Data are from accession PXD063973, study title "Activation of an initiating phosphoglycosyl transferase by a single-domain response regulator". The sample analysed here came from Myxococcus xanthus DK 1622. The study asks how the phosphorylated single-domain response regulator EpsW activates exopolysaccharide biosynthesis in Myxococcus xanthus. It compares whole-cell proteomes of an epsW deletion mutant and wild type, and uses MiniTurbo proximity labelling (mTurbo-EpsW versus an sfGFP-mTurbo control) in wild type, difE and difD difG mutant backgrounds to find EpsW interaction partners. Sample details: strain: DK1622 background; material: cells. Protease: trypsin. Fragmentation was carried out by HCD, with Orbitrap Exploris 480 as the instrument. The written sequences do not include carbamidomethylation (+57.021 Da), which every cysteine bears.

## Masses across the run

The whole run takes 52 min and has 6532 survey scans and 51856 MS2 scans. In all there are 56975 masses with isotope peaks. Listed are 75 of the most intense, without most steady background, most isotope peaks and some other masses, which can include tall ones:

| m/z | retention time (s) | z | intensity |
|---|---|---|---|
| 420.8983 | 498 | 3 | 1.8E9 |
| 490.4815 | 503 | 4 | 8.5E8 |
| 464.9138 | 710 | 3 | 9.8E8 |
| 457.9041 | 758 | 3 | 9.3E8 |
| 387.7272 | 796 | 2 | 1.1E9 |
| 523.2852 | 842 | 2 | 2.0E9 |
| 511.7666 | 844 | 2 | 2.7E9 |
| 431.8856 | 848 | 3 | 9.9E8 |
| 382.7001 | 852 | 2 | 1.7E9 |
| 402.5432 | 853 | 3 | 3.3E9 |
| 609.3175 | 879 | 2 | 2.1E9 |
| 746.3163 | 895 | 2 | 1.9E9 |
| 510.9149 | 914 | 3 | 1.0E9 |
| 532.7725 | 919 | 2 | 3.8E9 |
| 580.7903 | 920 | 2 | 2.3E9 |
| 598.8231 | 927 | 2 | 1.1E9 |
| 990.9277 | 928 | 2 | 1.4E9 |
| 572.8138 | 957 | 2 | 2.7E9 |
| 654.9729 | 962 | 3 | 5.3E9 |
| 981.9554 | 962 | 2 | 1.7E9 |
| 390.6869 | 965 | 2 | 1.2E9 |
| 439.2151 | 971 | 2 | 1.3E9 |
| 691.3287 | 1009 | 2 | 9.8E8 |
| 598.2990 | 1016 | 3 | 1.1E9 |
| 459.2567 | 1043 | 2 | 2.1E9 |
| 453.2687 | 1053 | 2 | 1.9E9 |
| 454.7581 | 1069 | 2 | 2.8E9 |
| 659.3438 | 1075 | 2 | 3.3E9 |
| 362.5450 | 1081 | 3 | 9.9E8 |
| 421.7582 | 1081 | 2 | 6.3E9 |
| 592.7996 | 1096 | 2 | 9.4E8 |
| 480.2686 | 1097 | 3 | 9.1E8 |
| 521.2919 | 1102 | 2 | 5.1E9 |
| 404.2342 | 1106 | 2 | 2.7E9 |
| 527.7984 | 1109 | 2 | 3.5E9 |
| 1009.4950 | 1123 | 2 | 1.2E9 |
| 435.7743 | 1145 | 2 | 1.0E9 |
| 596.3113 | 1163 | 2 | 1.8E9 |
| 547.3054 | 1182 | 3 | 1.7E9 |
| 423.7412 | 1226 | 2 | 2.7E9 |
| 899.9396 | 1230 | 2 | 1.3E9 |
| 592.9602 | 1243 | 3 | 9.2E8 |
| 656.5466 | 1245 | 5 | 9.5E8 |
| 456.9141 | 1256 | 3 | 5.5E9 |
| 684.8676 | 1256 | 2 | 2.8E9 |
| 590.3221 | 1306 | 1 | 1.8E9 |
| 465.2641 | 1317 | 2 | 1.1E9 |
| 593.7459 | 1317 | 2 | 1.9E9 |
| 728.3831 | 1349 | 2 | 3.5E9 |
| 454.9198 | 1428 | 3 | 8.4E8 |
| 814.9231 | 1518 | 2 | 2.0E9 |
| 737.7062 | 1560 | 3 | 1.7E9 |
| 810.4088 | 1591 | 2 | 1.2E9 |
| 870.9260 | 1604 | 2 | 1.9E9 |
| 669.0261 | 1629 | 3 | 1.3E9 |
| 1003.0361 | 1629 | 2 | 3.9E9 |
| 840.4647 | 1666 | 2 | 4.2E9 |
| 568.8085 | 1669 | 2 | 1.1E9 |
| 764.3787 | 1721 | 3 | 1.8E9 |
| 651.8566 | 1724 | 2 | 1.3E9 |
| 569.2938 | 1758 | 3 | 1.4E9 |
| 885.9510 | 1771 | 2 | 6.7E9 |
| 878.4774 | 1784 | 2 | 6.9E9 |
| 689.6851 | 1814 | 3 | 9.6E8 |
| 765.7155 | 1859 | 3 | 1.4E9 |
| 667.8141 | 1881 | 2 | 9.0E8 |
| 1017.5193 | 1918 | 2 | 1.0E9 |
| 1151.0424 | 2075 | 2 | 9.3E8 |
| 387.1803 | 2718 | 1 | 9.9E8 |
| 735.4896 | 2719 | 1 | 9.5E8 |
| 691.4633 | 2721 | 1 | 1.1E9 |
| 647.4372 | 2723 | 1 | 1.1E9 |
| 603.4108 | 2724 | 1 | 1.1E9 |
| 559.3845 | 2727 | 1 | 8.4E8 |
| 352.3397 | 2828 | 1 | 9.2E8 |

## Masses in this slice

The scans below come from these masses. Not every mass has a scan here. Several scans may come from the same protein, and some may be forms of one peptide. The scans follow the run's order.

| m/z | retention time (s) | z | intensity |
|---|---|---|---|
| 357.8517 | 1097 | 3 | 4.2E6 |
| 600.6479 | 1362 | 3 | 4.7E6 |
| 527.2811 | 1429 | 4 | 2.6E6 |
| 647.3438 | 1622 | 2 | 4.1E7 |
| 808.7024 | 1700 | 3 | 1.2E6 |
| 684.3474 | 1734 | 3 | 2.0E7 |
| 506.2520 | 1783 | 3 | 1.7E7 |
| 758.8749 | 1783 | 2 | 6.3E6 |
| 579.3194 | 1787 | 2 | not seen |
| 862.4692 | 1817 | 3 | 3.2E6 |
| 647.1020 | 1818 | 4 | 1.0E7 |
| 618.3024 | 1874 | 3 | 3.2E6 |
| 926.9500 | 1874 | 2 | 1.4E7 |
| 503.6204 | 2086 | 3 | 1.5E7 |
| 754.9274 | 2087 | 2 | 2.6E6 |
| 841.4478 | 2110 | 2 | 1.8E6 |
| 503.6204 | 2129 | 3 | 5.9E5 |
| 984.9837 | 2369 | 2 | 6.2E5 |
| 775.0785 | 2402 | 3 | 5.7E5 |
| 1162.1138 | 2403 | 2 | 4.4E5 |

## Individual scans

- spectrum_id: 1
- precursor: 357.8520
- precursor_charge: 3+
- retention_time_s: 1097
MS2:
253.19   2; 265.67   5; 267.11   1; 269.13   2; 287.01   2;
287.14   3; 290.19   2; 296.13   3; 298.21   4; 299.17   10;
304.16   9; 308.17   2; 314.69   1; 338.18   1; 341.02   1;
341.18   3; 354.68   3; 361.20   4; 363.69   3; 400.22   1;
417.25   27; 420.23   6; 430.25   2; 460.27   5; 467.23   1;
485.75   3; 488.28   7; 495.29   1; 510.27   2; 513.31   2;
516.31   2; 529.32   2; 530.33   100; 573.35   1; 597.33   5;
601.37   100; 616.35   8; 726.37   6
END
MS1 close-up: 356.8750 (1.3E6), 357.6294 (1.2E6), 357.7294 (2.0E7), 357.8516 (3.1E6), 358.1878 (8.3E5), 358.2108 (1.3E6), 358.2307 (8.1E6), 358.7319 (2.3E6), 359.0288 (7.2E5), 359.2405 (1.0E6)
Rank 1: TMIEHVWR
Estimated confidence: strong
Close rivals: n/a
Assignments: 299.17 is y4^2+, 420.23 is y6^2+, 726.37 is y5, 460.27 is y3, 597.33 is y4, 361.20 is y2, 354.68 is y5-18^2+, 485.75 is y7^2+, 363.69 is y5^2+

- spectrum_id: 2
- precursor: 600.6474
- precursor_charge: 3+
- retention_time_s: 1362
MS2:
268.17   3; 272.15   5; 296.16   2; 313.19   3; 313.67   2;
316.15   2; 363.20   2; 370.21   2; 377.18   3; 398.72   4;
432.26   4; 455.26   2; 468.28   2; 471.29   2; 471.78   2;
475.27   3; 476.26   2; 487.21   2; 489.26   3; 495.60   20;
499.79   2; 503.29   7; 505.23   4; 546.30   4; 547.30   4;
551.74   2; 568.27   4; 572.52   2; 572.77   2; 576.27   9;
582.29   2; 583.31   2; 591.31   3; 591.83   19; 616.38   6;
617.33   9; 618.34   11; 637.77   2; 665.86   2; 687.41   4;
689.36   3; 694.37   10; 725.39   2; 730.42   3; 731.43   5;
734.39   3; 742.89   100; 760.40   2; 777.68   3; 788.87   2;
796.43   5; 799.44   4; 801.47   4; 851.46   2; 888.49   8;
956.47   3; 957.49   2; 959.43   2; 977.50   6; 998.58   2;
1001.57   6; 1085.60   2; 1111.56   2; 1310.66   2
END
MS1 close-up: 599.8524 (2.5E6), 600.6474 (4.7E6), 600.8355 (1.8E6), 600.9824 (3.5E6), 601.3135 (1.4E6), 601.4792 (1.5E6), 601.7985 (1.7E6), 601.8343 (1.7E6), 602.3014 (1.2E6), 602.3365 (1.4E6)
Rank 1: SDIPGSLRDVAIAQSDR
Estimated confidence: very strong
Close rivals: n/a
Assignments: 742.89 is y14^2+, 495.60 is y14^3+, 694.37 is y13^2+, 576.27 is y5, 505.23 is y4, 799.44 is y15^2+, 734.39 is y14-17^2+, 689.36 is y6, 313.19 is int. IAQ, 268.17 is int. IPG, 956.47 is y9-18, 377.18 is y3, 316.15 is b3, 760.40 is y7, 665.86 is y12^2+, 1111.56 is b11
Looks chimeric with: LSGPLLAAGATAR [z=2] - 468.28 is b5, 546.30 is y6, 617.33 is y7, 730.42 is y8

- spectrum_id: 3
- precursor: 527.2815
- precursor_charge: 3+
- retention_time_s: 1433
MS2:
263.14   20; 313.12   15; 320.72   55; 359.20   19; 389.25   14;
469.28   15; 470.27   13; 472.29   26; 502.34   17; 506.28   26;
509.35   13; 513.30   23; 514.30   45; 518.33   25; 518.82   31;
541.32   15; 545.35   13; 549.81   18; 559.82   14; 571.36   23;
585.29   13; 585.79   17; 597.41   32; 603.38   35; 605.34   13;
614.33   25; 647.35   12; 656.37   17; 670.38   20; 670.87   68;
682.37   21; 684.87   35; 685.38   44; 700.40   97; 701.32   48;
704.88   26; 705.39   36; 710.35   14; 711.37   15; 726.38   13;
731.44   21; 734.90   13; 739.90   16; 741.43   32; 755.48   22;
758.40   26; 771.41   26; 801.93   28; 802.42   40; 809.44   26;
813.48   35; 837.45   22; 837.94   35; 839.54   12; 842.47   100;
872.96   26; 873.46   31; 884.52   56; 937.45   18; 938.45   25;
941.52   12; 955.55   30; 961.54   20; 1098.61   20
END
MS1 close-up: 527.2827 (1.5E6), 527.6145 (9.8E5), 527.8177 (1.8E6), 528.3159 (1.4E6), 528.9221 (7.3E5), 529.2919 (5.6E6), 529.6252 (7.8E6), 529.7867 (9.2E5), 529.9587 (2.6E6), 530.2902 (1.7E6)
Rank 1: ERTANEFQTLLTR as its M+1 isotope
Estimated confidence: moderate
Close rivals: n/a
Assignments: 701.32 is b6, 603.38 is y5, 731.44 is y6, 359.20 is a3, 502.34 is y4, 389.25 is y3, 647.35 is y11^2+

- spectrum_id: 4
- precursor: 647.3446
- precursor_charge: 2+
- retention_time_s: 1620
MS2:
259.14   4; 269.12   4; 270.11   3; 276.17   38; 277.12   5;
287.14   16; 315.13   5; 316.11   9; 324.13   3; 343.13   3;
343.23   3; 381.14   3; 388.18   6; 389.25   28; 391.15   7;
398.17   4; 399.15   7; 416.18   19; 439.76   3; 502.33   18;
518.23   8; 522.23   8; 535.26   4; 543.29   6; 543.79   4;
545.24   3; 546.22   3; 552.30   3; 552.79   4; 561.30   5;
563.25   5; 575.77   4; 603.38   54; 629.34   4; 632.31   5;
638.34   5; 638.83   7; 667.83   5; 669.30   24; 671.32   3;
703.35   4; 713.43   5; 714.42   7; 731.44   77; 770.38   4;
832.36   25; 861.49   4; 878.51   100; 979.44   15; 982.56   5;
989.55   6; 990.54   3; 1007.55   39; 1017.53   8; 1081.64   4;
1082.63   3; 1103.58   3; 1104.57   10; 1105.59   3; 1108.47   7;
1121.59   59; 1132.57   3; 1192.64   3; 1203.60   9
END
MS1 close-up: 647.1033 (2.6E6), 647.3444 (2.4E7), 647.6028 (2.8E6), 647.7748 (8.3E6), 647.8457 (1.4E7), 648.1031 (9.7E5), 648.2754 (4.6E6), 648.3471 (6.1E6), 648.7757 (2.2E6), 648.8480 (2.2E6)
Rank 1: TANEFQTLLTR
Estimated confidence: very strong
Close rivals: n/a
Assignments: 878.51 is y7, 731.44 is y6, 1121.59 is y9, 603.38 is y5, 1007.55 is y8, 276.17 is y2, 389.25 is y3, 416.18 is b4, 502.33 is y4, 287.14 is b3, 1104.57 is y9-17, 714.42 is y6-17, 399.15 is b4-17, 638.83 is precursor-17^2+, 388.18 is a4, 989.55 is y8-18, 713.43 is y6-18, 315.13 is int. ANE, 638.34 is precursor-18^2+, 561.30 is y9^2+, 563.25 is b5, 277.12 is int. EF, 269.12 is b3-18, 259.14 is a3, 552.79 is y9-18^2+ isotope, 398.17 is b4-18, 1192.64 is y10, 439.76 is y7^2+, 1103.58 is y9-18, 546.22 is b5-17, 545.24 is b5-18, 552.30 is y9-18^2+, 270.11 is b3-17
Looks chimeric with: AHDYALVHQDIAAVVEASRPVPVK [z=4] - 324.13 is b3, 343.23 is y3, 770.38 is b7, 982.56 is y9, 1081.64 is y10

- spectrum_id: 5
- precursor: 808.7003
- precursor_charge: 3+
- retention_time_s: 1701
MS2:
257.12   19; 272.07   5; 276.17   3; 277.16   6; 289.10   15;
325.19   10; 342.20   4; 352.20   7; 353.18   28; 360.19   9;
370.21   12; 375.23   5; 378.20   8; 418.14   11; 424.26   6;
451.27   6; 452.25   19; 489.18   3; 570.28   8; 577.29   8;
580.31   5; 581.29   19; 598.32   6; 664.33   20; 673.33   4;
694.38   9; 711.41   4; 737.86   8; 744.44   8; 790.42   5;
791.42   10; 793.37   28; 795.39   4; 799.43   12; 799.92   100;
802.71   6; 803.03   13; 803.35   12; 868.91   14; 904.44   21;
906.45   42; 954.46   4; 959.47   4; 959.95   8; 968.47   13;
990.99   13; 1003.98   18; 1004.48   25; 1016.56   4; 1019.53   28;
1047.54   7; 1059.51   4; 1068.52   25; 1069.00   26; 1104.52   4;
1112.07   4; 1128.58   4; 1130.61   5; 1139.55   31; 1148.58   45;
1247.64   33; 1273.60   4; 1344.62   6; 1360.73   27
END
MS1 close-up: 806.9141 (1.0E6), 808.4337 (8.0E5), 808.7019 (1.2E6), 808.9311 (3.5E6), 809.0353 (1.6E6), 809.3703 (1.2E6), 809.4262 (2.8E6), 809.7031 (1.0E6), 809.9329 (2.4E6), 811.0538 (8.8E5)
Rank 1: CQEAQAFDEVWVATDDDRIR
Estimated confidence: strong
Close rivals: n/a
Assignments: 1004.48 is y17^2+ isotope, 1068.52 is y18^2+, 904.44 is y15^2+, 1003.98 is y17^2+, 289.10 is b2, 868.91 is y14^2+, 968.47 is y16^2+, 803.03 is precursor-17^3+, 418.14 is b3, 959.95 is y16-17^2+, 737.86 is y12^2+, 802.71 is precursor-18^3+, 272.07 is b2-17, 795.39 is y13^2+, 1059.51 is y18-18^2+, 959.47 is y16-18^2+, 489.18 is b4

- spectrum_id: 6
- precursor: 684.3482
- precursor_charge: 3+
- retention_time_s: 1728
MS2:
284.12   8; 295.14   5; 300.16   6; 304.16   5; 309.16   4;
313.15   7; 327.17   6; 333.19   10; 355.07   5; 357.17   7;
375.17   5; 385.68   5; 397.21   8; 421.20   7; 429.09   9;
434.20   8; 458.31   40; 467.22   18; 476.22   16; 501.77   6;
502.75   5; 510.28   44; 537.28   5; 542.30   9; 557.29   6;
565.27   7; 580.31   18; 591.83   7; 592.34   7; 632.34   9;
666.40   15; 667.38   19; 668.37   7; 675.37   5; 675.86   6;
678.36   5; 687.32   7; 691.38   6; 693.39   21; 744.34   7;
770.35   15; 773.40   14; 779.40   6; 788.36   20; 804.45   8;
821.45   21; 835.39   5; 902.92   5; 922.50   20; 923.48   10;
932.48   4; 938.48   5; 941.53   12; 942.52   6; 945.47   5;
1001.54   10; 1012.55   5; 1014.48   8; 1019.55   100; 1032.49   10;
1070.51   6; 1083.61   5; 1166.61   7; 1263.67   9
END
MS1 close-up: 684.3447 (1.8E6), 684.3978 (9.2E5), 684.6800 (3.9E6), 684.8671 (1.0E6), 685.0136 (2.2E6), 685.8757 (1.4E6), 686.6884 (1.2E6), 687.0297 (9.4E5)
Rank 1: MDKTPGGTPFPTQLLYER
Estimated confidence: very strong
Close rivals: n/a
Assignments: 1019.55 is y8, 510.28 is y8^2+, 821.45 is y6, 693.39 is y5, 922.50 is y7, 788.36 is b8, 580.31 is y4, 467.22 is y3, 476.22 is b4, 770.35 is b8-18, 1032.49 is b10, 1001.54 is y8-18, 1263.67 is y10, 632.34 is y10^2+, 434.20 is b9-18^2+, 1014.48 is b10-18, 1166.61 is y9, 565.27 is b11^2+, 687.32 is b7, 313.15 is int. TPGG, 327.17 is int. PTQ, 779.40 is y14-18^2+, 501.77 is y8-17^2+, 375.17 is b3, 304.16 is y2, 385.68 is b8-18^2+, 309.16 is int. PTQ-18

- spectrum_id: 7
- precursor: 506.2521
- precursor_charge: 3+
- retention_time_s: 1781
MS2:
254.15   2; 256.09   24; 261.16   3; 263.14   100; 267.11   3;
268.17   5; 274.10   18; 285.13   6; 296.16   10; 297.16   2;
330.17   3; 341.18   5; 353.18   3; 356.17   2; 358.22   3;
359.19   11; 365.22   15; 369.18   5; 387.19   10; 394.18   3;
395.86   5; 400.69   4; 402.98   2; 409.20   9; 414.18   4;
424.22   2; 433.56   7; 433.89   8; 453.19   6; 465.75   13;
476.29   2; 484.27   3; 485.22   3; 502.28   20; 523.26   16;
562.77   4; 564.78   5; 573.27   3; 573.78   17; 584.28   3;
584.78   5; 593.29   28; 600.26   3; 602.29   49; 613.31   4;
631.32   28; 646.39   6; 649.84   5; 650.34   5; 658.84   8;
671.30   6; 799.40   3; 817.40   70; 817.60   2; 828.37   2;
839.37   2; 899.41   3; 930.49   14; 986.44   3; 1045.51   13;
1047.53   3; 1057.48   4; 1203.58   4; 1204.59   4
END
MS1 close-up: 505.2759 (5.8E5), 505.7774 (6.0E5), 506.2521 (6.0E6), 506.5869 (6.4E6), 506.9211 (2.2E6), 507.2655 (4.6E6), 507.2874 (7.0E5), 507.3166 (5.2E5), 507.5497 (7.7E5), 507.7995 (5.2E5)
Rank 1: EALGTDIWEHFAK
Estimated confidence: very strong
Close rivals: n/a
Assignments: 817.40 is y6, 602.29 is y10^2+, 593.29 is y10-18^2+, 631.32 is y5, 256.09 is int. GTD-18, 502.28 is y4, 274.10 is int. GTD, 573.78 is y9^2+, 523.26 is y8^2+, 365.22 is y3, 930.49 is y7, 1045.51 is y8, 465.75 is y7^2+, 387.19 is int. LGTD, 296.16 is b3-18, 409.20 is y6^2+, 658.84 is y11^2+, 285.13 is int. HF, 453.19 is int. WEH, 650.34 is y11-18^2+ isotope, 564.78 is y9-18^2+, 649.84 is y11-18^2+, 1203.58 is y10, 613.31 is y5-18, 400.69 is y6-17^2+, 414.18 is int. EHF, 600.26 is int. WEHF, 799.40 is y6-18, 267.11 is int. EH, 485.22 is int. EHFA, 353.18 is b4-18, 330.17 is int. TDI, 484.27 is y4-18

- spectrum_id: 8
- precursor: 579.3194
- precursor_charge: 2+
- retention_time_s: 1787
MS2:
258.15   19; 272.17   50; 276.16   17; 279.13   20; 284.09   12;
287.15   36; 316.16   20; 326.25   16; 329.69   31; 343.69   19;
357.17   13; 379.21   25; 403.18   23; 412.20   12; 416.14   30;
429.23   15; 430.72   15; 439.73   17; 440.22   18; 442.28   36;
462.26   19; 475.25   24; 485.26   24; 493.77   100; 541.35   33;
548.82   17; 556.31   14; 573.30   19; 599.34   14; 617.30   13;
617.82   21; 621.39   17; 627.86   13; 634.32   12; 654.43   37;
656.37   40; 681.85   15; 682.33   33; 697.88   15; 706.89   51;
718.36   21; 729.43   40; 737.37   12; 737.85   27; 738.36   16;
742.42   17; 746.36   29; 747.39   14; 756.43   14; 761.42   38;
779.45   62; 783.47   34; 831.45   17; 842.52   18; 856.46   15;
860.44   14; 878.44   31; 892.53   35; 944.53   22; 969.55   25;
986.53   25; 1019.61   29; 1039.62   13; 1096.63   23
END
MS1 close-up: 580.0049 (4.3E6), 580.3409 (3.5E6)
Rank 1: TSWELVGIRP
Estimated confidence: strong
Close rivals: n/a
Assignments: 272.17 is y2, 654.43 is y6, 442.28 is y4, 783.47 is y7, 541.35 is y5, 969.55 is y8

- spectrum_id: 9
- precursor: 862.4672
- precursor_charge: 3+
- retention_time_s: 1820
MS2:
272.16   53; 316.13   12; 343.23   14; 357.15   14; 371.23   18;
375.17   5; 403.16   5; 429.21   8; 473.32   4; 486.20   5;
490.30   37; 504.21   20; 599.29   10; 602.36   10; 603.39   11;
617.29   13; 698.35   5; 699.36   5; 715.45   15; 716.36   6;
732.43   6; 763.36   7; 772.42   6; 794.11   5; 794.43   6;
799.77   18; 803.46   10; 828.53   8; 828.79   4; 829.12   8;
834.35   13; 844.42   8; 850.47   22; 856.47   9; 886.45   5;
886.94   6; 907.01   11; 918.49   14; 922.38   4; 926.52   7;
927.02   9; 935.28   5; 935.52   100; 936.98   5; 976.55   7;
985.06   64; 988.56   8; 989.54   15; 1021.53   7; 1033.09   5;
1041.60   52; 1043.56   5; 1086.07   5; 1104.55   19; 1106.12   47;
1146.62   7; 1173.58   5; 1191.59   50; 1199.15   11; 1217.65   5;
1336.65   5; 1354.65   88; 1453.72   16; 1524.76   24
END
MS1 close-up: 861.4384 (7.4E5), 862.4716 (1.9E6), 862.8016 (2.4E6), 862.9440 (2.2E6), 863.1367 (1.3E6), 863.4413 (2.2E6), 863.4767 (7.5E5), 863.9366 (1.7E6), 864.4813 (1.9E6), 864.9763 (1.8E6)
Rank 1: TSWELVGIRPTQAGTCIIEAVKR
Estimated confidence: very strong
Close rivals: n/a
Assignments: 935.52 is y17^2+, 985.06 is y18^2+, 1041.60 is y19^2+, 1106.12 is y20^2+, 850.47 is y15^2+, 504.21 is b4, 799.77 is y21^3+, 715.45 is y6, 357.15 is b3-18, 617.29 is b5, 316.13 is int. WE, 907.01 is y16^2+, 1199.15 is y21^2+, 599.29 is b5-18, 602.36 is y5, 856.47 is precursor-18^3+, 927.02 is y17-17^2+, 429.21 is int. WEL, 828.53 is y7, 988.56 is y8, 829.12 is y22^3+ isotope, 1146.62 is y10, 926.52 is y17-18^2+, 976.55 is y18-17^2+, 772.42 is y14^2+, 716.36 is b6, 403.16 is int. SWE, 375.17 is b3, 1033.09 is y19-17^2+, 886.45 is b8, 698.35 is b6-18, 486.20 is b4-18, 1217.65 is y11, 473.32 is y4, 828.79 is y22^3+
Looks chimeric with: TVAVYSDADAELPFVK [z=2] - 272.16 is b3, 371.23 is b4, 490.30 is y4, 603.39 is y5, 732.43 is y6, 918.49 is y8, 1104.55 is y10, 1191.59 is y11, 1354.65 is y12, 1453.72 is y13, 1524.76 is y14

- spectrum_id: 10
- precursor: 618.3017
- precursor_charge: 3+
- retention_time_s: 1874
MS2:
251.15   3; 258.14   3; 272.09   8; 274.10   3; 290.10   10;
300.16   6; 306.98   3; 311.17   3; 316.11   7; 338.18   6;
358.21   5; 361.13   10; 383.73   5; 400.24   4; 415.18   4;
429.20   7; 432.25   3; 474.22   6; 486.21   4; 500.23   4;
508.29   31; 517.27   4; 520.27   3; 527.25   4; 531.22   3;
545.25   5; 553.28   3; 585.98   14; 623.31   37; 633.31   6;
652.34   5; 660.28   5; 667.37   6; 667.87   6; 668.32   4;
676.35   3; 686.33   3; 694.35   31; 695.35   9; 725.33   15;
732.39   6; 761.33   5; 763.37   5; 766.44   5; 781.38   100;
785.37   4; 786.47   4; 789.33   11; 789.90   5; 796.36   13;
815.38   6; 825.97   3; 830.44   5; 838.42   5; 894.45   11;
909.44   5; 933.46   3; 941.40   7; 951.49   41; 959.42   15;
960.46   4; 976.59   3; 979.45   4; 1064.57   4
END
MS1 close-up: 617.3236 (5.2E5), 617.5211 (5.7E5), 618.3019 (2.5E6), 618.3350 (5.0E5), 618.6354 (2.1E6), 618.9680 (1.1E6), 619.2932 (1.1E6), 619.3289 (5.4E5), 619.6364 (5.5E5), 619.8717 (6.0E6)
Rank 1: SSDALADELGISADGLYR
Estimated confidence: very strong
Close rivals: n/a
Assignments: 781.38 is y7, 951.49 is y9, 623.31 is y5, 694.35 is y6, 508.29 is y4, 959.42 is b10, 894.45 is y8, 789.33 is b8, 290.10 is b3, 361.13 is b4, 272.09 is b3-18, 316.11 is int. ADE, 941.40 is b10-18, 429.20 is int. LADE, 300.16 is int. DAL, 338.18 is y2, 474.22 is b5, 545.25 is b6, 660.28 is b7, 763.37 is y7-18, 761.33 is a8, 1064.57 is y10, 415.18 is int. DELG, 527.25 is b6-18, 258.14 is int. GIS, 933.46 is y9-18, 274.10 is int. SDA, 676.35 is y6-18

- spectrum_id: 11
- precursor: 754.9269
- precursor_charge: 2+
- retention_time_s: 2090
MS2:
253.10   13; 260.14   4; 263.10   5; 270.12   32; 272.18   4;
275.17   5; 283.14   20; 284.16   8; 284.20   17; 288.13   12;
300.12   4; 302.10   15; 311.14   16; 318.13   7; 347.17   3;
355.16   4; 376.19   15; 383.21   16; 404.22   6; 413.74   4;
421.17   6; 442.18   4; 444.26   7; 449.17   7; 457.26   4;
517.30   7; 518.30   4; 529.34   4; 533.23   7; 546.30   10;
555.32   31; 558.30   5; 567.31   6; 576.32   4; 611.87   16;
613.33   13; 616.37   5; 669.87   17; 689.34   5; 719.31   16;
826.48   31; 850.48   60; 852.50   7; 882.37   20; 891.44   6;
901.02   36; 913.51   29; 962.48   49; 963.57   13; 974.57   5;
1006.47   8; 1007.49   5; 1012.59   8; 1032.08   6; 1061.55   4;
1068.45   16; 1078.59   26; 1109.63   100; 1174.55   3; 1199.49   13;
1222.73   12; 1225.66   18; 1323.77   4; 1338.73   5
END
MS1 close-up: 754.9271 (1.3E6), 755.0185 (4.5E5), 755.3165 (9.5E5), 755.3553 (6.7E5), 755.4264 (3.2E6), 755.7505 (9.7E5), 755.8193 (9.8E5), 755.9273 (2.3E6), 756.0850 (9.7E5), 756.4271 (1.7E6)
Rank 1: GILFDLPHVLEGAK
Estimated confidence: very strong
Close rivals: n/a
Assignments: 850.48 is y8, 1078.59 is y10, 1225.66 is y11, 284.20 is b3, 669.87 is y12^2+, 376.19 is int. LFD, 963.57 is y9, 613.33 is y11^2+, 546.30 is b5, 517.30 is y5, 404.22 is y4, 275.17 is y3, 1338.73 is y12, 616.37 is y6, 576.32 is int. PHVLE, 518.30 is a5, 1061.55 is y10-17
Looks chimeric with: WTLPVSPEVIAAAR [z=2] - 288.13 is b2, 826.48 is y8, 913.51 is y9, 1012.59 is y10, 1109.63 is y11, 1323.77 is y13

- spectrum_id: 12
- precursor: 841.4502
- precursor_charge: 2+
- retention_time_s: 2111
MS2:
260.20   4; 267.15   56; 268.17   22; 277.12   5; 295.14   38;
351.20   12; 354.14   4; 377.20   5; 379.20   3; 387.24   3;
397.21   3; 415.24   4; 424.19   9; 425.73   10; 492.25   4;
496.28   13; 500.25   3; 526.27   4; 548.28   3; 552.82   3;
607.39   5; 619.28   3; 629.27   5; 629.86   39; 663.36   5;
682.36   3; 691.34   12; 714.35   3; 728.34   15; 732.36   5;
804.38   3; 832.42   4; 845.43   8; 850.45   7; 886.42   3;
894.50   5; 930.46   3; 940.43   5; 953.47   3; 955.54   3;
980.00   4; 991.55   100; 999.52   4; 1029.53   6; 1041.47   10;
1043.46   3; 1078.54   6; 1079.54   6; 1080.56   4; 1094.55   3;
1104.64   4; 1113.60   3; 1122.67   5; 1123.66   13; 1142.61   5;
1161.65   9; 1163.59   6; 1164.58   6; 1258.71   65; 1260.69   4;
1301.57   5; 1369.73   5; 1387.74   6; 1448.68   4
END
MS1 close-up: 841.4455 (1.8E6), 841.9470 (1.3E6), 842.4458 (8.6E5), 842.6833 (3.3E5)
Rank 1: FFEPGLPSAEAYLLK
Estimated confidence: strong
Close rivals: n/a
Assignments: 991.55 is y9, 1258.71 is y12, 267.15 is a2, 629.86 is y12^2+, 295.14 is b2, 268.17 is int. PGL, 496.28 is y9^2+, 691.34 is b6, 1161.65 is y11, 424.19 is b3, 1387.74 is y13, 277.12 is int. FE, 607.39 is y5, 1369.73 is y13-18, 894.50 is y8, 1104.64 is y10, 260.20 is y2, 397.21 is int. EPGL, 552.82 is y10^2+

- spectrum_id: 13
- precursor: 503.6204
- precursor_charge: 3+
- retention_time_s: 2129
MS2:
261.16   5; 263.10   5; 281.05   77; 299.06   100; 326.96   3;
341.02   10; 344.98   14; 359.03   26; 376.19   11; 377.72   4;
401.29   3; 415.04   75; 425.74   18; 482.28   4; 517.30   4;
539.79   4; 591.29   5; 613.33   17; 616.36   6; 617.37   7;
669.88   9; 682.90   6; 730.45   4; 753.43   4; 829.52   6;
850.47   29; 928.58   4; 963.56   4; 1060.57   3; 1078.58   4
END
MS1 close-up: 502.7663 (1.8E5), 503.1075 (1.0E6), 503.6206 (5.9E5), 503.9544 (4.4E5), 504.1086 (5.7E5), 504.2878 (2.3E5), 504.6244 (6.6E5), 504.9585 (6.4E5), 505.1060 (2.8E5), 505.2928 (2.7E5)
Same neutral mass as scan 11, in a different charge state. The peaks in common include scan 11's y5, y6, y8, y9, y10, y11^2+ and y12^2+.
Rank 1: GILFDLPHVLEGAK
Estimated confidence: very strong
Close rivals: n/a
Assignments: 850.47 is y8, 425.74 is y8^2+, 613.33 is y11^2+, 376.19 is int. LFD, 669.88 is y12^2+, 616.36 is y6, 753.43 is y7, 482.28 is y9^2+, 539.79 is y10^2+, 1078.58 is y10, 963.56 is y9, 517.30 is y5, 1060.57 is y10-18

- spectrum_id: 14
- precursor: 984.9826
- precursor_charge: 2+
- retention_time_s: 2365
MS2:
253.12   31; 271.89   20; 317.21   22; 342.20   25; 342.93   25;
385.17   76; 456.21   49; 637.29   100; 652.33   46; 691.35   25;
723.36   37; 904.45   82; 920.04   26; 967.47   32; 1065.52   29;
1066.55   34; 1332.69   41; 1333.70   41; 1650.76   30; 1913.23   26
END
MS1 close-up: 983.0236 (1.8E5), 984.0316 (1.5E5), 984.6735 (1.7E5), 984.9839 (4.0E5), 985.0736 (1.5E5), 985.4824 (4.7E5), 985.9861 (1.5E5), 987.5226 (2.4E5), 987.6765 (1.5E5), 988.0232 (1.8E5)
Rank 1: VELVGGSFFEPGLPSAEAY
Estimated confidence: weak
Close rivals: n/a
Assignments: 637.29 is y6, 904.45 is y9, 385.17 is int. PSAE, 456.21 is int. PSAEA, 1333.70 is b13 isotope, 1332.69 is b13, 253.12 is y2, 1065.52 is b10, 342.20 is b3

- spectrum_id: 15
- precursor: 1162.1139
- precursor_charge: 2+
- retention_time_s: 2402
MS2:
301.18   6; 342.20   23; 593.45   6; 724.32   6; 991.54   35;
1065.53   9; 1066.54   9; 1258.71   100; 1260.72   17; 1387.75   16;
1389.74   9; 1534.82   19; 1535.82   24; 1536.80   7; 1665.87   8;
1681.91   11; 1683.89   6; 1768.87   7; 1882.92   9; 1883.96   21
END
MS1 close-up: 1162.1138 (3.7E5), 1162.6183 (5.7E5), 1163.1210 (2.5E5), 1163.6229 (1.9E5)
Relative to scan 12, the neutral mass is about 641.33 Da heavier. The peaks in common include that scan's y9, y12 and y13. Shifted by that mass: that scan's b3 to 1065.53 (b10 here).
Rank 1: VELVGGSFFEPGLPSAEAYLLK
Estimated confidence: strong
Close rivals: n/a
Assignments: 1258.71 is y12, 991.54 is y9, 1535.82 is y14 isotope, 342.20 is b3, 1534.82 is y14, 1387.75 is y13, 1681.91 is y15, 1882.92 is y18, 1066.54 is b10 isotope, 1065.53 is b10

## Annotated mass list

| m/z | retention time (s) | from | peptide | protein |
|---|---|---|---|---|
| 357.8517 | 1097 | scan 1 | TMIEHVWR | kdsB |
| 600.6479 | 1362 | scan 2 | SDIPGSLRDVAIAQSDR | O-methyltransferase family protein (Q1DA06) |
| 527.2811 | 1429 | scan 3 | ERTANEFQTLLTR as its M+1 isotope (uncertain) | O-methyltransferase family protein (Q1DA06), if the peptide is right |
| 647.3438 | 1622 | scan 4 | TANEFQTLLTR | O-methyltransferase family protein (Q1DA06) |
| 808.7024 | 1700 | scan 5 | CQEAQAFDEVWVATDDDRIR | kdsB |
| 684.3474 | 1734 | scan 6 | MDKTPGGTPFPTQLLYER | O-methyltransferase family protein (Q1DA06) |
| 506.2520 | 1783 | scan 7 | EALGTDIWEHFAK | O-methyltransferase family protein (Q1DA06) |
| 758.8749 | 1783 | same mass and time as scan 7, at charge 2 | EALGTDIWEHFAK | O-methyltransferase family protein (Q1DA06) |
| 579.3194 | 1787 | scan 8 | TSWELVGIRP | O-methyltransferase family protein (Q1DA06) |
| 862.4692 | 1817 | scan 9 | TSWELVGIRPTQAGTCIIEAVKR | O-methyltransferase family protein (Q1DA06) |
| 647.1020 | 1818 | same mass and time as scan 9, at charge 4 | TSWELVGIRPTQAGTCIIEAVKR | O-methyltransferase family protein (Q1DA06) |
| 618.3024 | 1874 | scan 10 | SSDALADELGISADGLYR | O-methyltransferase family protein (Q1DA06) |
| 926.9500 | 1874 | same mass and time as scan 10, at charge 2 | SSDALADELGISADGLYR | O-methyltransferase family protein (Q1DA06) |
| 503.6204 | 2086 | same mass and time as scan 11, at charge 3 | GILFDLPHVLEGAK | O-methyltransferase family protein (Q1DA06) |
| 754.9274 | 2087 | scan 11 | GILFDLPHVLEGAK | O-methyltransferase family protein (Q1DA06) |
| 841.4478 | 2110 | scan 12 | FFEPGLPSAEAYLLK | O-methyltransferase family protein (Q1DA06) |
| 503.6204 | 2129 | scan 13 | GILFDLPHVLEGAK | O-methyltransferase family protein (Q1DA06) |
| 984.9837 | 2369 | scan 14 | VELVGGSFFEPGLPSAEAY (uncertain) | O-methyltransferase family protein (Q1DA06), if the peptide is right |
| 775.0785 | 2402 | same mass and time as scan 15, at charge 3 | VELVGGSFFEPGLPSAEAYLLK | O-methyltransferase family protein (Q1DA06) |
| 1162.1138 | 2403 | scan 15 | VELVGGSFFEPGLPSAEAYLLK | O-methyltransferase family protein (Q1DA06) |

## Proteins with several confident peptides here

- Scans 1 and 5: 2 peptides of 3-deoxy-manno-octulosonate cytidylyltransferase (kdsB, Q1DDB3). These scans cover residues 31-38 and 40-59 of its 246 residues.
- Scans 2, 4, 6, 7, 8, 9, 10, 11, 12, 13 and 15: 10 peptides of O-methyltransferase family protein (MXAN_2296, Q1DA06). These scans cover residues 1-18, 46-63, 93-109, 131-143, 201-214, 226-247 and 308-341 of its 341 residues. Scans 3 and 14 may belong here too.